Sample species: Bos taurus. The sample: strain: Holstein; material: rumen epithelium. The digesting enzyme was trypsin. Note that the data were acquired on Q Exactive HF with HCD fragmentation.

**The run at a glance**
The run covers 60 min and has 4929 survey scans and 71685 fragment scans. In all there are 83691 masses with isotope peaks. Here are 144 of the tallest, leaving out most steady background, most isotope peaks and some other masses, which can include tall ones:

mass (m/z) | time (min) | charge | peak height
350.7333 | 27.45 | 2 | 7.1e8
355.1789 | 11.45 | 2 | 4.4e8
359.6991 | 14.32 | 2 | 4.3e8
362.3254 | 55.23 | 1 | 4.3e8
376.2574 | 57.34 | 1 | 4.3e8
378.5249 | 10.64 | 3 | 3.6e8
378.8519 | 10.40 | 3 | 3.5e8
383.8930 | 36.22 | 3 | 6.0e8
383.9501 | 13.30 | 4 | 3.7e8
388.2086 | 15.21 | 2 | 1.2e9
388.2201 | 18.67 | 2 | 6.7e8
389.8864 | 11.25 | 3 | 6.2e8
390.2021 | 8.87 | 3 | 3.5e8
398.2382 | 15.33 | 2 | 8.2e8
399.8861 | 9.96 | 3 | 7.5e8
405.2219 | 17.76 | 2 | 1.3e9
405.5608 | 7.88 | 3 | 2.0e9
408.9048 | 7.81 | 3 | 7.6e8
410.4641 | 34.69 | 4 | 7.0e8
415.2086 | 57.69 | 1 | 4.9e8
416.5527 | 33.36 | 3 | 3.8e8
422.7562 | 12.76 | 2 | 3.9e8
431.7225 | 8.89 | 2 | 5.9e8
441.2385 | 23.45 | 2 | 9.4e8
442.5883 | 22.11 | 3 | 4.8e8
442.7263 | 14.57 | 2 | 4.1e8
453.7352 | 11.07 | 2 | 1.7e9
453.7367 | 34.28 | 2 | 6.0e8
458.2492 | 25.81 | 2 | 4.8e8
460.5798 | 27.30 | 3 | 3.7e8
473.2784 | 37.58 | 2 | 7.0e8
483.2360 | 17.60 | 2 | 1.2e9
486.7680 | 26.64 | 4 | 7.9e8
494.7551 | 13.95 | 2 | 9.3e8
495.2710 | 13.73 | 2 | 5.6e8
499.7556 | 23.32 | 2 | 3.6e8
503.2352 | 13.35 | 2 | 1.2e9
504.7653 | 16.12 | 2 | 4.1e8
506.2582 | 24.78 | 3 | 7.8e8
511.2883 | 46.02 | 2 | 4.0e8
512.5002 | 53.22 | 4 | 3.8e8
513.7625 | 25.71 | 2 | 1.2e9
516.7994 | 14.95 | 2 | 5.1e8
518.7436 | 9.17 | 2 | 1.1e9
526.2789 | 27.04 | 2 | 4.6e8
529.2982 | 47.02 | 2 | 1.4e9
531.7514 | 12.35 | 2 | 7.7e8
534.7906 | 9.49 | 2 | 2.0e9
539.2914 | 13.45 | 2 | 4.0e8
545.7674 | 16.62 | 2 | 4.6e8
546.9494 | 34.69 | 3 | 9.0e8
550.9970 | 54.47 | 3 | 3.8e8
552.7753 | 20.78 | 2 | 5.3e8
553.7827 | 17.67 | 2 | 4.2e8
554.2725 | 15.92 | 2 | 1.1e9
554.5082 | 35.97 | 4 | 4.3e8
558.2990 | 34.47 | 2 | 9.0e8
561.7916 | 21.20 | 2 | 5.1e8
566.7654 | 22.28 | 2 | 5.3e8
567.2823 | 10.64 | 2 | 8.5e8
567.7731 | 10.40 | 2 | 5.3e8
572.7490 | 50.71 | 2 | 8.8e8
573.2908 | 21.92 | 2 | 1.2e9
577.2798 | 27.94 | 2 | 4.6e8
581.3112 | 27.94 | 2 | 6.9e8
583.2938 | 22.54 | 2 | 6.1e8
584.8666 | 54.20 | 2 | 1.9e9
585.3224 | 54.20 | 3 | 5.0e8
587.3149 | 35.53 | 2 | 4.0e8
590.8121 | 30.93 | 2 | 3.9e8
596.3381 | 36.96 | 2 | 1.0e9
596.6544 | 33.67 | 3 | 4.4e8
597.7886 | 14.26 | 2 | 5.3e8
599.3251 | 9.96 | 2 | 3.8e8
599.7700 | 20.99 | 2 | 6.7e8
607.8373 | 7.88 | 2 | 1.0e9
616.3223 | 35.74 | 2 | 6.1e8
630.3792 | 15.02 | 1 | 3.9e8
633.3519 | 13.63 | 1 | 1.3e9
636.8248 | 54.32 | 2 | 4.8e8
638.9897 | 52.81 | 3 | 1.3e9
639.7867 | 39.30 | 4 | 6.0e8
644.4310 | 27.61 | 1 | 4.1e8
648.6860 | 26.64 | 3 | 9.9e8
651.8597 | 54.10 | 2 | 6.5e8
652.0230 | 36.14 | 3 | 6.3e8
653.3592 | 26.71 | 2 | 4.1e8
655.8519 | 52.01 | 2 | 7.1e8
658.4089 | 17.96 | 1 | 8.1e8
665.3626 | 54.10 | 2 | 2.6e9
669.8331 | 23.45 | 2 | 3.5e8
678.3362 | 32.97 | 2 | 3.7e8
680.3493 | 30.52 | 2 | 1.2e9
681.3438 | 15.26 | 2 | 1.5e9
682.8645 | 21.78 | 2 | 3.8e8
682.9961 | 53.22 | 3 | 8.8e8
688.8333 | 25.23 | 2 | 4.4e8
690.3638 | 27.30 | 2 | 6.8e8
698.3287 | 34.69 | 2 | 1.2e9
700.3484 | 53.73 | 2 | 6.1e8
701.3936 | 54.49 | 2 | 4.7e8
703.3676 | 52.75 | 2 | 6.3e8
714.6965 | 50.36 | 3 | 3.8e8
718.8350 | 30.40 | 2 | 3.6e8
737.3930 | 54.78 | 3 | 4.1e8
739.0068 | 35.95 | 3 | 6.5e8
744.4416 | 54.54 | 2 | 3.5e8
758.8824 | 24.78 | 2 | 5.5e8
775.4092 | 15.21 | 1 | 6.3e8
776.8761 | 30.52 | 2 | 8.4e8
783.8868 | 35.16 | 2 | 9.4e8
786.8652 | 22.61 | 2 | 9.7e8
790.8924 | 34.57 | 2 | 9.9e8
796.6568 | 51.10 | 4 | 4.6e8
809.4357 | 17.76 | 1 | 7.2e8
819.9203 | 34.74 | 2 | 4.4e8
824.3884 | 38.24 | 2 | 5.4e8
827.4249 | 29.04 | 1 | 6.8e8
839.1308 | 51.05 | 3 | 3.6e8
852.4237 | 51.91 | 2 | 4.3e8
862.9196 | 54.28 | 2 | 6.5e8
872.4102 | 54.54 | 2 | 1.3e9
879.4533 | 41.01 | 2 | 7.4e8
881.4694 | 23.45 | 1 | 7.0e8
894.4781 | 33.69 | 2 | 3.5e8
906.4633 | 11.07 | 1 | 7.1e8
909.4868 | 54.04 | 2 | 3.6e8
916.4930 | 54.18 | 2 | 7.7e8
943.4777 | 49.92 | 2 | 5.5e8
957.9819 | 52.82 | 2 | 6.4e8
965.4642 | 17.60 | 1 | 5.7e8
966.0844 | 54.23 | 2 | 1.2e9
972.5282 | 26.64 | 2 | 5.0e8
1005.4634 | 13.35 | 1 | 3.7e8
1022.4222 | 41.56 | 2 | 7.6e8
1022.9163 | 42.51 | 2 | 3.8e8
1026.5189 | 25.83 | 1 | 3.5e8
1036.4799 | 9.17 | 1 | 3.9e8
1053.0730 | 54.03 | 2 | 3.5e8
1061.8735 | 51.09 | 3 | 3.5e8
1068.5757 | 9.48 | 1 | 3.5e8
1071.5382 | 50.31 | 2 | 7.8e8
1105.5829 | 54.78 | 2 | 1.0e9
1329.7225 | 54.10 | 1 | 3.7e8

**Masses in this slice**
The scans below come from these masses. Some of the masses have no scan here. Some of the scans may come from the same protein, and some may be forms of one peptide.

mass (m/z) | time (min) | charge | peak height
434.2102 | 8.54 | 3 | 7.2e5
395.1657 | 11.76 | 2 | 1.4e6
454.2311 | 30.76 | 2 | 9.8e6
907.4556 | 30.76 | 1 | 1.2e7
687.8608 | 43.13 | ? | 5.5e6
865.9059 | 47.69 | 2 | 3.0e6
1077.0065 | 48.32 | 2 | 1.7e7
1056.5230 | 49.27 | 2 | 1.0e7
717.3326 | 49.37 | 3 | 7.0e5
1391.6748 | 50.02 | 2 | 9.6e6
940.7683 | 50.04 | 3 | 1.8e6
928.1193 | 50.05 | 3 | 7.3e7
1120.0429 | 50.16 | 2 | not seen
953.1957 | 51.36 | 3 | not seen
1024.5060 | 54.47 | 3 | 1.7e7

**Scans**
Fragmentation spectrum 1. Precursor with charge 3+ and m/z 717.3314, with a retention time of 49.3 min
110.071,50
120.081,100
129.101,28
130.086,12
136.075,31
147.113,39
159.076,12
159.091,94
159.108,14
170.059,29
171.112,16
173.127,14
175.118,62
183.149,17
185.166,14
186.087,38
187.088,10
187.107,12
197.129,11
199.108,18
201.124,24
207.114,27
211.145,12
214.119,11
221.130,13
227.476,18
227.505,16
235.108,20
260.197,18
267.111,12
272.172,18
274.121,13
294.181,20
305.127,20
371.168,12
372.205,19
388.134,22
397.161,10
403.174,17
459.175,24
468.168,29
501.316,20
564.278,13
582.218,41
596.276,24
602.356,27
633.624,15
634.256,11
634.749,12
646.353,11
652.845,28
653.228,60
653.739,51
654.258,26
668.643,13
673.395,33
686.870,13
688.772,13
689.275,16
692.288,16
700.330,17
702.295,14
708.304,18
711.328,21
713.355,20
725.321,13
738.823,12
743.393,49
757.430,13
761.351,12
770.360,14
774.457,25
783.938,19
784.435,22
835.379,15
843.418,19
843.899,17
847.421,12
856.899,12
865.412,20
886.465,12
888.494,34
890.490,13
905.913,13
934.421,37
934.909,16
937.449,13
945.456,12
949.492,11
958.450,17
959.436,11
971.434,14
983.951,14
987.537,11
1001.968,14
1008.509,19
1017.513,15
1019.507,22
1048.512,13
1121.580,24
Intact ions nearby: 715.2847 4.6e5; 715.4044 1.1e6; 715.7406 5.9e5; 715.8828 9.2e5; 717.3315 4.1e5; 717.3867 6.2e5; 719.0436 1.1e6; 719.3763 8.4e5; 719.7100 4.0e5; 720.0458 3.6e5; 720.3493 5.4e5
Peaks accounted for: 175.118 y1, 272.172 y2, 501.316 y4, 602.356 y5, 673.395 y6, 774.457 y7, 888.494 y8, 865.412 y15 2+, 958.450 y16 2+, 1001.968 y17 2+, 235.108 b2, 757.430 y7-NH3, 856.899 y15-NH3 2+, 403.174 b3-H2O, 207.114 a2, 711.328 precursor-H2O 3+, 120.081 imm F, 159.091 imm W
Candidate peptides: {"FSWFVDDVEVNTATTKPR, carrying a calcium ion in place of two protons (+37.947 Da) at an undetermined site": "90%"}

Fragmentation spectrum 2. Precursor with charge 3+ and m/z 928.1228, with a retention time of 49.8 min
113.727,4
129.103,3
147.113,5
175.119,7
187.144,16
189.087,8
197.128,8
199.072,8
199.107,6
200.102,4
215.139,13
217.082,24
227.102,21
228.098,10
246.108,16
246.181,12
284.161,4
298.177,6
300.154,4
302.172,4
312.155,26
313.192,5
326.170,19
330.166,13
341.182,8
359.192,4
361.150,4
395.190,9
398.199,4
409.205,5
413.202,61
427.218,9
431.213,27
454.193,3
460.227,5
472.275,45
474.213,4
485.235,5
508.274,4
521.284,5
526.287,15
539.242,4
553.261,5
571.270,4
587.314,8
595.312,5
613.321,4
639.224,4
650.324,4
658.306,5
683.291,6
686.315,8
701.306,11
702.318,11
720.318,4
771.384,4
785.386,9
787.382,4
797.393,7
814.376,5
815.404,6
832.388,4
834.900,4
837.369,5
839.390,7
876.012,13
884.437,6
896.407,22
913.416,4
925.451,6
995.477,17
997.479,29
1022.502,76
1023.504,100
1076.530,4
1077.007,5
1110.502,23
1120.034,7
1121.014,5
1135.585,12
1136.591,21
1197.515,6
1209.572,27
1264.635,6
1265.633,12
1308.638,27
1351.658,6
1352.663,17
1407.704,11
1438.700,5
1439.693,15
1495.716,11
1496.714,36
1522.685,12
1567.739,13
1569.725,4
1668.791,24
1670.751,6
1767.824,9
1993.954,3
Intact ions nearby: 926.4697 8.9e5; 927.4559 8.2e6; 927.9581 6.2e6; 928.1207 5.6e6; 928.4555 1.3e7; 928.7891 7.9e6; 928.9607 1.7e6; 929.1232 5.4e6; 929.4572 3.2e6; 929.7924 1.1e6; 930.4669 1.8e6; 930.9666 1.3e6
Peaks accounted for: 147.113 y1, 246.181 y2, 472.275 y4, 839.390 y7, 896.407 y8, 995.477 y9, 1110.502 y10, 1209.572 y11, 1308.638 y12, 1407.704 y13, 1567.739 y14, 1668.791 y15, 834.900 y15 2+, 884.437 y16 2+, 1993.954 y18, 997.479 y18 2+, 1120.034 y21 2+, 217.082 b2, 330.166 b3, 431.213 b4, 129.103 y1-H2O, 199.072 b2-H2O, 312.155 b3-H2O, 413.202 b4-H2O, 526.287 b5-H2O, 613.321 b6-H2O, 771.384 b8-H2O, 189.087 a2, 302.172 a3, 187.144 internal TL-CO, 197.128 internal TL-H2O, 199.107 internal TP, 215.139 internal TL, 227.102 internal PE, 326.170 internal PEV, 427.218 internal TPEV, 686.315 internal PEVTC[Carbamidomethyl]V
Candidate peptides: {"DTLTISGTPEVTC[Carbamidomethyl]VVVDVGHDDPEVK": "99%"}
Looks chimeric with: SGTIGSSELPGAFEAAGFR/2 at m/z 927.46, with 175.119 y1, 246.108 b3, 359.192 b4, 521.284 y5, 650.324 y6, 797.393 y7, 925.451 y9, 1022.502 y10, 1135.585 y11, 1264.635 y12, 1351.658 y13, 1438.700 y14, 1495.716 y15

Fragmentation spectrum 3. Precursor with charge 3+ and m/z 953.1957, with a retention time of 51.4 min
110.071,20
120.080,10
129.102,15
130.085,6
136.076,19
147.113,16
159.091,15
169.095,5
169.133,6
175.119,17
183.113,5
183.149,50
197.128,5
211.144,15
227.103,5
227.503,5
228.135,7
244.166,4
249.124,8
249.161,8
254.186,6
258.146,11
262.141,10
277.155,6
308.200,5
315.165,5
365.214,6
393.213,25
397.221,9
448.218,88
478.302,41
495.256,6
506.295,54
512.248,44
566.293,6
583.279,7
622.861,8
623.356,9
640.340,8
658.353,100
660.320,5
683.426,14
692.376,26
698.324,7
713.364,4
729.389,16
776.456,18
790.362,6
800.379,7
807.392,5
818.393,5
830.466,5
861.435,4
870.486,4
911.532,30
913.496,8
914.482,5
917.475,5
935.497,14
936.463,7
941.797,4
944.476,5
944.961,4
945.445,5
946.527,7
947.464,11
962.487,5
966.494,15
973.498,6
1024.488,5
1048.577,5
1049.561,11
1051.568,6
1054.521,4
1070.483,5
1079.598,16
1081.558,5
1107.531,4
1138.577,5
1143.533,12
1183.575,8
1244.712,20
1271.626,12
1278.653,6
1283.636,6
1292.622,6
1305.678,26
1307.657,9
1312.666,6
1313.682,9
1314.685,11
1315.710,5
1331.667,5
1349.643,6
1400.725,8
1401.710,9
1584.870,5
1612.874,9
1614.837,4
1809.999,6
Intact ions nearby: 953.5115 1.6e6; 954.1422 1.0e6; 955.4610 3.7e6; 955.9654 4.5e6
Peaks accounted for: 175.119 y1, 911.532 y8, 1244.712 y11, 622.861 y11 2+, 776.456 y14 2+, 228.135 b3, 966.494 b10, 1079.598 b11, 1305.678 b13, 1612.874 b16, 1584.870 a16, 110.071 imm H
Candidate peptides: {"GAVLAERPGDLPEPPLPVHPGLLNLER at M+1": "90%"}

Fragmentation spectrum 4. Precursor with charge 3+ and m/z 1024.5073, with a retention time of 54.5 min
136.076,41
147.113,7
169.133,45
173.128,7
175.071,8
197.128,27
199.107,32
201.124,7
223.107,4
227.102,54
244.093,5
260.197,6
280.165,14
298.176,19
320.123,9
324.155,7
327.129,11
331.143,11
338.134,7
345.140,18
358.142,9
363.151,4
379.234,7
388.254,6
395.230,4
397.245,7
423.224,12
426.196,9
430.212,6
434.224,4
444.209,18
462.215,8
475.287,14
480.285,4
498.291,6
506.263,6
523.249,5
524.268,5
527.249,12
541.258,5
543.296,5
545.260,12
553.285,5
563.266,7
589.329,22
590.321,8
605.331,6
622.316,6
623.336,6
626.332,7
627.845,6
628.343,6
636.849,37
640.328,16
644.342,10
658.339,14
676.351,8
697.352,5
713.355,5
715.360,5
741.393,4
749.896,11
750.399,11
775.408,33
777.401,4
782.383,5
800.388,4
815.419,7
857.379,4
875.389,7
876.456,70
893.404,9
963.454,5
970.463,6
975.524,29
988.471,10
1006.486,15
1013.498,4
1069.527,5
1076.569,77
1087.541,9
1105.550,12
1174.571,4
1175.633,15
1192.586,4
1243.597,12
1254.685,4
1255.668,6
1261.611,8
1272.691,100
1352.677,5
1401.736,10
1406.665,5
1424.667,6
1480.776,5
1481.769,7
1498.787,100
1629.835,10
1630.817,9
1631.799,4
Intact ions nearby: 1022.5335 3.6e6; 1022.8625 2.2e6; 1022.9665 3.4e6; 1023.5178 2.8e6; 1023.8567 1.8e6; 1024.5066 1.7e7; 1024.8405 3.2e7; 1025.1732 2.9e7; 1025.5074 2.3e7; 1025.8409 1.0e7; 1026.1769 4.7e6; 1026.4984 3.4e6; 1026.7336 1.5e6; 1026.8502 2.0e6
Peaks accounted for: 147.113 y1, 260.197 y2, 388.254 y4, 475.287 y5, 589.329 y6, 775.408 y7, 876.456 y8, 975.524 y9, 1076.569 y10, 1175.633 y11, 1272.691 y12, 636.849 y12 2+, 1401.736 y13, 1498.787 y14, 749.896 y14 2+, 1629.835 y15, 815.419 y15 2+, 175.071 b2, 363.151 b4, 462.215 b5, 563.266 b6, 676.351 b7, 893.404 b9, 1006.486 b10, 1105.550 b11, 1192.586 b12, 1254.685 y12-H2O, 1255.668 y12-NH3, 627.845 y12-H2O 2+, 1480.776 y14-H2O, 1481.769 y14-NH3, 244.093 b3-H2O, 345.140 b4-H2O, 444.209 b5-H2O, 545.260 b6-H2O, 658.339 b7-H2O, 715.360 b8-H2O, 875.389 b9-H2O, 988.471 b10-H2O, 1087.541 b11-H2O, 1174.571 b12-H2O, 1261.611 b13-H2O, 1424.667 b14-H2O, 434.224 a5, 169.133 internal PV-CO, 173.128 internal TV-CO, 197.128 internal PV, 199.107 internal PE-CO, 201.124 internal TV, 227.102 internal PE, 280.165 internal PVT-H2O, 298.176 internal PVT, 320.123 internal SSY-H2O, 324.155 internal PEP, 331.143 internal LGC[Carbamidomethyl], 338.134 internal SSY, 358.142 internal MPE, 397.245 internal PVTV, 423.224 internal PEPV, 430.212 internal GC[Carbamidomethyl]LV, 498.291 internal PVTVT, 524.268 internal PEPVT, 623.336 internal PEPVTV, 136.076 imm Y, 628.343 y12-H2O 2+ isotope, 750.399 y14 2+ isotope
Candidate peptides: {"SSSTVTLGC[Carbamidomethyl]LVSSYMPEPVTVTWNSGALK": "99%"}

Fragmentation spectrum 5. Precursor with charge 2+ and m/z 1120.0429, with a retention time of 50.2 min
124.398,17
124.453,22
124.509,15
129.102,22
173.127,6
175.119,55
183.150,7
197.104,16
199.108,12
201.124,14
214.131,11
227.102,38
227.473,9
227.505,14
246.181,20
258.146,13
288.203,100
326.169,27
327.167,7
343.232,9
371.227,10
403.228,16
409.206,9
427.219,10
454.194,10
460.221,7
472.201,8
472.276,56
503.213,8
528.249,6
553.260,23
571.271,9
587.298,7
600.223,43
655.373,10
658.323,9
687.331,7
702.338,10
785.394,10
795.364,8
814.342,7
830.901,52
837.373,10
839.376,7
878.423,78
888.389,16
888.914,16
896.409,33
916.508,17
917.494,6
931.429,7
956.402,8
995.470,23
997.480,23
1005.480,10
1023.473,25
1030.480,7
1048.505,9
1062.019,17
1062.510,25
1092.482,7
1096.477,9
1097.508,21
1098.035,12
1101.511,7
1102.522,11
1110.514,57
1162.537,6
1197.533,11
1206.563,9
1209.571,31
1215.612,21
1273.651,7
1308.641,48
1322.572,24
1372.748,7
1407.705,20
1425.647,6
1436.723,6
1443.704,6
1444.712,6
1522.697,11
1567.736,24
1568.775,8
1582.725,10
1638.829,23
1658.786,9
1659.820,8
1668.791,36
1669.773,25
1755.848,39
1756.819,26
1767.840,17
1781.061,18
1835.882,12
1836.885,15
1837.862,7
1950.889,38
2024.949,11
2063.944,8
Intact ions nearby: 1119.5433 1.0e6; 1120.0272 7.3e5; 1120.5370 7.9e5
Compared with scan 2, the neutral mass is about 543.28 Da lighter. The peaks in common include scan 2's y9, y10, y11, y12, y13, y14, y15 and y18 2+.
Peaks accounted for: 246.181 y2, 472.276 y4, 587.298 y5, 702.338 y6, 839.376 y7, 896.409 y8, 995.470 y9, 1110.514 y10, 1209.571 y11, 1308.641 y12, 1407.705 y13, 1567.736 y14, 1668.791 y15, 1767.840 y16, 997.480 y18 2+, 472.201 b5, 571.271 b6, 931.429 b9, 1030.480 b10, 129.102 y1-H2O, 1092.482 y10-H2O, 454.194 b5-H2O, 553.260 b6-H2O, 814.342 b8-H2O, 326.169 internal PEV, 427.219 internal TPEV, 460.221 internal VTC[Carbamidomethyl]V
Candidate peptides: {"SGTPEVTC[Carbamidomethyl]VVVDVGHDDPEVK": "90%"}

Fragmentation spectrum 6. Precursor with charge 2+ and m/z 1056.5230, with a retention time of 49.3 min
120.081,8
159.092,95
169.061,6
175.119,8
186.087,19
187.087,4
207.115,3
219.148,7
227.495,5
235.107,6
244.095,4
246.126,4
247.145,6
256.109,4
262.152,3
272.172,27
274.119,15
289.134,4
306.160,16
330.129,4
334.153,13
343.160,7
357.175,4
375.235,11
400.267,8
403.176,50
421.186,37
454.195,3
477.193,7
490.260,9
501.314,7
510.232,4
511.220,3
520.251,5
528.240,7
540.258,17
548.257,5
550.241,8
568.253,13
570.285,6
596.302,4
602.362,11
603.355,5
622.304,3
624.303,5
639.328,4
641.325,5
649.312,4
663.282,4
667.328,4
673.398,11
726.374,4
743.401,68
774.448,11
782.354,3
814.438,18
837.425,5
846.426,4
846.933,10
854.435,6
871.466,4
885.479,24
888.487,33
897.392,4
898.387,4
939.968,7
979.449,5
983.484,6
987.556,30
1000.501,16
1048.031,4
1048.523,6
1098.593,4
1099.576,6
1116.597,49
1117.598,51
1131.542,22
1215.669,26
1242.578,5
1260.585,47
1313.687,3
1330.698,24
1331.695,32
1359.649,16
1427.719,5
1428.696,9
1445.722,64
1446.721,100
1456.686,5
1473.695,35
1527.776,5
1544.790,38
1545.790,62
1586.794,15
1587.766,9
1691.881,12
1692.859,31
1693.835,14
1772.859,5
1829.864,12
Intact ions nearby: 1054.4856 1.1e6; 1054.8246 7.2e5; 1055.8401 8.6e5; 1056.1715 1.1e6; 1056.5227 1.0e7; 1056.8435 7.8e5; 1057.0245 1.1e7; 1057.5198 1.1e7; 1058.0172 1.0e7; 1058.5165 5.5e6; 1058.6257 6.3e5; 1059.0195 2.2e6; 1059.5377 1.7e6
Compared with scan 1, the neutral mass is about 37.94 Da lighter. Shared peaks include that scan's b2, y1, y2, y4, y5, y6, y7 and y8. Shifted by that mass, divided by the ion's charge: scan 1's y15 2+ to 846.426.
Peaks accounted for: 175.119 y1, 272.172 y2, 400.267 y3, 501.314 y4, 602.362 y5, 673.398 y6, 774.448 y7, 888.487 y8, 987.556 y9, 1116.597 y10, 1215.669 y11, 1330.698 y12, 1445.722 y13, 1544.790 y14, 846.426 y15 2+, 235.107 b2, 421.186 b3, 568.253 b4, 667.328 b5, 782.354 b6, 871.466 y8-NH3, 1098.593 y10-H2O, 1099.576 y10-NH3, 1427.719 y13-H2O, 1428.696 y13-NH3, 1527.776 y14-NH3, 837.425 y15-H2O 2+, 403.176 b3-H2O, 550.241 b4-H2O, 649.312 b5-H2O, 207.115 a2, 540.258 a4, 639.328 a5, 219.148 internal FV-CO, 247.145 internal FV, 256.109 internal SW-H2O, 274.119 internal SW, 306.160 internal WF-CO, 330.129 internal VDD, 334.153 internal WF, 343.160 internal EVN, 520.251 internal SWFV, 120.081 imm F, 159.092 imm W, 1117.598 y10 isotope, 1331.695 y12 isotope, 1446.721 y13 isotope, 1545.790 y14 isotope
Candidate peptides: {"FSWFVDDVEVNTATTKPR": "99%"}

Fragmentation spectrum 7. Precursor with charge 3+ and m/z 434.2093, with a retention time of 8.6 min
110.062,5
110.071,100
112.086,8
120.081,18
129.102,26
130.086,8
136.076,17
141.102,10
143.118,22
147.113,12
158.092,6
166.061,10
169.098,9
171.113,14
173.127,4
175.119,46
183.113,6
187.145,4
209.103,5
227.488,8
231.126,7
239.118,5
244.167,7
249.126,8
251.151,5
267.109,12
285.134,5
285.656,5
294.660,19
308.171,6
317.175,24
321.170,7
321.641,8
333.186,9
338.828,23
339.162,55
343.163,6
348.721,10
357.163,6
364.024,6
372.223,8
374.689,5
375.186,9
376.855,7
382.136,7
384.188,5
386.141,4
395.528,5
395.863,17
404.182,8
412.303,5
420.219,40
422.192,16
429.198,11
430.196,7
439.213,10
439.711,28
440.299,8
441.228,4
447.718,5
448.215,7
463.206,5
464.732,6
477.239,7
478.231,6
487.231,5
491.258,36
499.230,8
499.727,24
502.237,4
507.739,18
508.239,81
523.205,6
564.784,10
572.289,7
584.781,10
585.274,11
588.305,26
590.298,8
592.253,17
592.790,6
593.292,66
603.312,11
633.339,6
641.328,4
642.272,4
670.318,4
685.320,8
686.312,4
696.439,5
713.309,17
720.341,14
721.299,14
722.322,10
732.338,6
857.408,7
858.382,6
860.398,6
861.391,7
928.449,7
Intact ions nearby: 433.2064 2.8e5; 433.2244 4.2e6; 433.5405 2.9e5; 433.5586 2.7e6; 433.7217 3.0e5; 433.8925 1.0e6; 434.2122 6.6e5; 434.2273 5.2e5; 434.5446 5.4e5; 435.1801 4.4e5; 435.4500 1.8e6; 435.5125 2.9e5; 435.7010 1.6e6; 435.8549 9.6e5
Peaks accounted for: 175.119 y1, 333.186 y3, 420.219 y4, 491.258 y5, 588.305 y6, 294.660 y6 2+, 285.134 b2, 422.192 b3, 642.272 b5, 321.641 b5 2+, 713.309 b6, 357.163 b6 2+, 158.092 y1-NH3, 285.656 y6-H2O 2+, 641.328 y7-H2O, 321.170 y7-H2O 2+, 404.182 b3-H2O, 685.320 a6, 110.071 imm H, 112.086 imm R-NH3, 120.081 imm F, 136.076 imm Y
Candidate peptides: {"FHHYGAPASGTR": "99%"}

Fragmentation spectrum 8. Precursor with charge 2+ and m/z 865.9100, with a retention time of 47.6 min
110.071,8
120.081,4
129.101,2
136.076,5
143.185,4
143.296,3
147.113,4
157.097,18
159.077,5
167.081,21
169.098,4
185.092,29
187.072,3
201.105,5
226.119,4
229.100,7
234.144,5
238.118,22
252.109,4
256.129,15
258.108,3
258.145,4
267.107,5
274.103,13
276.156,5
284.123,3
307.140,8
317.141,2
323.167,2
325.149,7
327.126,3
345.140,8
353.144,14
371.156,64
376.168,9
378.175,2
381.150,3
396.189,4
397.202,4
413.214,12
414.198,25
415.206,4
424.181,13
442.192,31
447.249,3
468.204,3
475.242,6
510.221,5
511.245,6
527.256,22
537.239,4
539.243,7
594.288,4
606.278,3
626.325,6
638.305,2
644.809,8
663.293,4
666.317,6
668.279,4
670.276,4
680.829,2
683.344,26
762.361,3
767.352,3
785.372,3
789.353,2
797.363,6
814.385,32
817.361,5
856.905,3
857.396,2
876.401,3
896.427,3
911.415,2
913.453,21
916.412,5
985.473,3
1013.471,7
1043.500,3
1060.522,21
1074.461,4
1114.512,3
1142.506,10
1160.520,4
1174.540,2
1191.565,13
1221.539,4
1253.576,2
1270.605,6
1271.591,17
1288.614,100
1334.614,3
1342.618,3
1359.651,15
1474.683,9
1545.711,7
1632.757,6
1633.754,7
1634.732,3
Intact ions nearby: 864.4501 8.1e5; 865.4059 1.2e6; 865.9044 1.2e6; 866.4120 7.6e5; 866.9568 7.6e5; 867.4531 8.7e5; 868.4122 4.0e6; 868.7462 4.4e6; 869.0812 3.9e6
Peaks accounted for: 147.113 y1, 234.144 y2, 397.202 y3, 1633.754 y14, 323.167 b3, 911.415 b9, 1074.461 b10, 1221.539 b11, 1334.614 b12, 129.101 y1-H2O, 856.905 precursor-H2O 2+, 857.396 precursor-NH3 2+, 120.081 imm F, 136.076 imm Y
Candidate peptides: {"PPQLDADSSYFLYSK": "45%"}

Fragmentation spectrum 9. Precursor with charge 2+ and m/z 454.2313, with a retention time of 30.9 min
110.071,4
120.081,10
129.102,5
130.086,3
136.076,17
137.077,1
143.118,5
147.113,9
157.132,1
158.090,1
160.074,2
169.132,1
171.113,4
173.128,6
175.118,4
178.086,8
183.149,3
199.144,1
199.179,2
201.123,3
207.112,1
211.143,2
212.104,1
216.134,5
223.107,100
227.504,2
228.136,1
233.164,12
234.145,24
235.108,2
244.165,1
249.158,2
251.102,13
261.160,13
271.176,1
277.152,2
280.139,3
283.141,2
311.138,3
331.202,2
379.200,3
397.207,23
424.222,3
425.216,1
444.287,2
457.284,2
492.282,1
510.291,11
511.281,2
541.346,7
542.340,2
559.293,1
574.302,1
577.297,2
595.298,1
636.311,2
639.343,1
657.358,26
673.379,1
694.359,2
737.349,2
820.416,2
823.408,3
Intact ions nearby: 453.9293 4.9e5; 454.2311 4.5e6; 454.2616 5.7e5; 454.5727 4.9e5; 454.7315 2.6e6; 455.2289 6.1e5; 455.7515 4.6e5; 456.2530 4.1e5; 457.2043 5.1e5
Peaks accounted for: 147.113 y1, 234.145 y2, 397.207 y3, 510.291 y4, 657.358 y5, 820.416 y6, 251.102 b2, 129.102 y1-H2O, 130.086 y1-NH3, 216.134 y2-H2O, 379.200 y3-H2O, 492.282 y4-H2O, 639.343 y5-H2O, 223.107 a2, 233.164 internal FL-CO, 249.158 internal LY-CO, 261.160 internal FL, 277.152 internal LY, 311.138 internal YF, 424.222 internal YFL, 120.081 imm F, 136.076 imm Y, 137.077 imm Y isotope
Candidate peptides: {"SYFLYSK": "95%"}

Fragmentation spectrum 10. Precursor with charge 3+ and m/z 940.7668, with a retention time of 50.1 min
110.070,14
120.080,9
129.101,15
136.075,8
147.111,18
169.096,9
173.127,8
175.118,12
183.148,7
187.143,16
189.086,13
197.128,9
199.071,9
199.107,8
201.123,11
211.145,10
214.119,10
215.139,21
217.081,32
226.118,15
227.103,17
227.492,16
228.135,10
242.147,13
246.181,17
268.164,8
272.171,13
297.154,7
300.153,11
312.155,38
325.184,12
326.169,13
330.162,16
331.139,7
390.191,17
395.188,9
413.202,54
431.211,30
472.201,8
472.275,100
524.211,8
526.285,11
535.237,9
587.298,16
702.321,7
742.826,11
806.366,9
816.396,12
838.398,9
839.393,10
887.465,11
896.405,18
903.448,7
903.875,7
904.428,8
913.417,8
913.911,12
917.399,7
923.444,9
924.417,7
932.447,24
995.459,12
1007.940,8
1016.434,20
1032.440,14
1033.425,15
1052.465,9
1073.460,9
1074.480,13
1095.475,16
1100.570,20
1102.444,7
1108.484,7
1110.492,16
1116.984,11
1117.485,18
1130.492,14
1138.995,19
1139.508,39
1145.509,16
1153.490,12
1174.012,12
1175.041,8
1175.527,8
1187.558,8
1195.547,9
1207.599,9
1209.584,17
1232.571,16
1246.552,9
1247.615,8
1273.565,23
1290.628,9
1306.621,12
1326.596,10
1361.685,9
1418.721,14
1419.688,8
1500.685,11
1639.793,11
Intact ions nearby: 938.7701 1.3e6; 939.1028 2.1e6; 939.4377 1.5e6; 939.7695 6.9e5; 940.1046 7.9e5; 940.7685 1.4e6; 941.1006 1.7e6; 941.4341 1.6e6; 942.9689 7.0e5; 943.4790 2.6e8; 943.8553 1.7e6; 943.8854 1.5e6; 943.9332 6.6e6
Against scan 2, the neutral mass is about 37.93 Da heavier. The peaks in common include scan 2's y1, y2, y4, y7, y8, y9, y10 and y11. Shifted by that mass, divided by the ion's charge: that scan's y18 2+ to 1016.434, y21 2+ to 1138.995.
Peaks accounted for: 147.111 y1, 246.181 y2, 472.275 y4, 587.298 y5, 702.321 y6, 839.393 y7, 896.405 y8, 995.459 y9, 1110.492 y10, 1209.584 y11, 1016.434 y18 2+, 1095.475 y20 2+, 1138.995 y21 2+, 1195.547 y22 2+, 217.081 b2, 330.162 b3, 431.211 b4, 1117.485 b21 2+, 129.101 y1-H2O, 1290.628 y12-H2O, 1007.940 y18-NH3 2+, 1130.492 y21-NH3 2+, 199.071 b2-H2O, 312.155 b3-H2O, 413.202 b4-H2O, 526.285 b5-H2O, 1108.484 b21-H2O 2+, 189.086 a2, 326.169 internal PEV, 110.070 imm H
Candidate peptides: {"DTLTISGTPEVTC[Carbamidomethyl]VVVDVGHDDPEVK + a calcium ion in place of two protons (+37.947 Da) (site open)": "90%"}

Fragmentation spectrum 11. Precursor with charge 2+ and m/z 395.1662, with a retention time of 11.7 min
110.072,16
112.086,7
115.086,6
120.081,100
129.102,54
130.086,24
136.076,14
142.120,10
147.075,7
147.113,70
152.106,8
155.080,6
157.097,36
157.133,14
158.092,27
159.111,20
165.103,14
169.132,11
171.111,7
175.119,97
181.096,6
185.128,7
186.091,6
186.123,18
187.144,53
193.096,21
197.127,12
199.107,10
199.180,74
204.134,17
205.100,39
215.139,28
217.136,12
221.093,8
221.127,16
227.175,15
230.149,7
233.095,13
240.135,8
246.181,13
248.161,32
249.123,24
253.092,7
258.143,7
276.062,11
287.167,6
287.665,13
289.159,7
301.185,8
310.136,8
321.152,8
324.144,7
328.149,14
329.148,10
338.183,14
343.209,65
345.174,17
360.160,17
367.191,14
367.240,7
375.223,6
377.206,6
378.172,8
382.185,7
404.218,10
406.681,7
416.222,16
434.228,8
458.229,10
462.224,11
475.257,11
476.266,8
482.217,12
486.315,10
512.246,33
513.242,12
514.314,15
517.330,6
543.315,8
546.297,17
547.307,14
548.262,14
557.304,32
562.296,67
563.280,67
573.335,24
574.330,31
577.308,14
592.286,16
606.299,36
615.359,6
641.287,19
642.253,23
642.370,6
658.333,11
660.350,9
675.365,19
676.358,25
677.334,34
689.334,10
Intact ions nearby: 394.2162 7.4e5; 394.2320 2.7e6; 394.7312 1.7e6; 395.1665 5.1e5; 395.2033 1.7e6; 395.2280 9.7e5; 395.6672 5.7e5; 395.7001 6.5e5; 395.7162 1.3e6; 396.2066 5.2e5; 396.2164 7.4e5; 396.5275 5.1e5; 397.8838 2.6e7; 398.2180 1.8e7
Peaks accounted for: 147.113 y1, 204.134 y2, 301.185 y3, 416.222 y4, 129.102 y1-H2O, 130.086 y1-NH3, 186.123 y2-H2O
Candidate peptides: {"EDEDPGK": "55%"}

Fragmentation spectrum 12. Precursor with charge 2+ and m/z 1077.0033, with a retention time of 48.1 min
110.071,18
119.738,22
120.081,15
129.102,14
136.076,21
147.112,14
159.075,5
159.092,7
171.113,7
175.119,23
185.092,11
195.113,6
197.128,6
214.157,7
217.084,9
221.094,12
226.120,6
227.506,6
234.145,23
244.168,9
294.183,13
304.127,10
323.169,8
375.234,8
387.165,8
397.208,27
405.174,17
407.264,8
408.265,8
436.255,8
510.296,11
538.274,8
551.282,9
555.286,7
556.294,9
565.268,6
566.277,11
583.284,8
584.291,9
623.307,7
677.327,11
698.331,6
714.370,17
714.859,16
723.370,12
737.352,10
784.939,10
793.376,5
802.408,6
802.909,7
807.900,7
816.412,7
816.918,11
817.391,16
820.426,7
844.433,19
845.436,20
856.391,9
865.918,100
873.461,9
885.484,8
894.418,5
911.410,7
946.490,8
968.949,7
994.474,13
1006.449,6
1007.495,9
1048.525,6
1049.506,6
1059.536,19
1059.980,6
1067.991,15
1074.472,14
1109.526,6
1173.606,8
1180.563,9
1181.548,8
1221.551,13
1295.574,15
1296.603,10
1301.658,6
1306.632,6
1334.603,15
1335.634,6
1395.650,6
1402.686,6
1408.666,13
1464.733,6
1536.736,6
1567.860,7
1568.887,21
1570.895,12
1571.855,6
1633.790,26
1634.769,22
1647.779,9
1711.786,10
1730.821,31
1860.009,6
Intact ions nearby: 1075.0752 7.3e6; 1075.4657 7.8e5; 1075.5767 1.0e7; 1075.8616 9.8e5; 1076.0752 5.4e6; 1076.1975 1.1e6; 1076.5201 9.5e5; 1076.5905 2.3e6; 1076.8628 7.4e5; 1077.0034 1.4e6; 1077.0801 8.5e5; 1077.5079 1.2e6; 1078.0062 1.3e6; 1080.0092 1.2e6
Relative to scan 9, the neutral mass is about 1245.54 Da heavier. Shared peaks include scan 9's y1, y2, y3, y4 and y6.
Peaks accounted for: 147.112 y1, 234.145 y2, 397.208 y3, 510.296 y4, 820.426 y6, 994.474 y8, 1109.526 y9, 1180.563 y10, 1295.574 y11, 1408.666 y12, 1536.736 y13, 1633.790 y14, 817.391 y14 2+, 1730.821 y15, 865.918 y15 2+, 221.094 b2, 129.102 y1-H2O, 802.408 y6-H2O, 304.127 b3-H2O, 405.174 b4-H2O, 1067.991 precursor-H2O 2+, 323.169 internal PPQ, 436.255 internal PPQL, 551.282 internal PPQLD, 120.081 imm F, 136.076 imm Y
Candidate peptides: {"YGTTPPQLDADSSYFLYSK": "99%"}

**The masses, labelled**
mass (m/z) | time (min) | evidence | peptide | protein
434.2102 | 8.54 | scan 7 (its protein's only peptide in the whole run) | FHHYGAPASGTR | FAM83G (rests on one peptide)
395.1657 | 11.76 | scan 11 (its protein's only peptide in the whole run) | EDEDPGK (uncertain) | SMARCC1, if the peptide is right (rests on one peptide)
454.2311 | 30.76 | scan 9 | SYFLYSK | Ig-like domain-containing protein (A0A3Q1M3L6)
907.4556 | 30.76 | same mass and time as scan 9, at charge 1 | SYFLYSK | Ig-like domain-containing protein (A0A3Q1M3L6)
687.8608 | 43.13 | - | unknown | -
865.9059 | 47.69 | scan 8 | PPQLDADSSYFLYSK (only a guess) | Ig-like domain-containing protein (A0A3Q1M3L6), if the peptide is right
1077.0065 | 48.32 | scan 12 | YGTTPPQLDADSSYFLYSK | Ig-like domain-containing protein (A0A3Q1M3L6)
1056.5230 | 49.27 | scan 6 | FSWFVDDVEVNTATTKPR | Ig-like domain-containing protein (A0A3Q1M3L6)
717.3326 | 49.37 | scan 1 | FSWFVDDVEVNTATTKPR plus a calcium ion in place of two protons (+37.947 Da), site not determined | Ig-like domain-containing protein (A0A3Q1M3L6)
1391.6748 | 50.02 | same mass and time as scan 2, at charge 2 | DTLTISGTPEVTC[Carbamidomethyl]VVVDVGHDDPEVK | Ig-like domain-containing protein (A0A3Q1M3L6)
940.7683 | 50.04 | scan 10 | DTLTISGTPEVTC[Carbamidomethyl]VVVDVGHDDPEVK with a calcium ion in place of two protons (+37.947 Da); the site is not settled | Ig-like domain-containing protein (A0A3Q1M3L6)
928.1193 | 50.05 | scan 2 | DTLTISGTPEVTC[Carbamidomethyl]VVVDVGHDDPEVK | Ig-like domain-containing protein (A0A3Q1M3L6)
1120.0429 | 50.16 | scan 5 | SGTPEVTC[Carbamidomethyl]VVVDVGHDDPEVK | Ig-like domain-containing protein (A0A3Q1M3L6)
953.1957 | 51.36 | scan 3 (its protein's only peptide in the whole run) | GAVLAERPGDLPEPPLPVHPGLLNLER at M+1 | FAM83G (rests on one peptide)
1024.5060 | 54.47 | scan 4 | SSSTVTLGC[Carbamidomethyl]LVSSYMPEPVTVTWNSGALK | Ig-like domain-containing protein (A0A3Q1M3L6)

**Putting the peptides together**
- Scans 1, 2, 4, 5, 6, 9, 10 and 12: 6 peptides of Ig-like domain-containing protein (A0A3Q1M3L6). These scans cover residues 45-73, 155-198 and 299-317 of its 425 residues. Scan 8 may belong here too.
- Scans 3 and 7: 2 peptides of Family with sequence similarity 83 member G (FAM83G, A0AAA9S0Z9). These scans cover residues 373-399 and 741-752 of its 872 residues.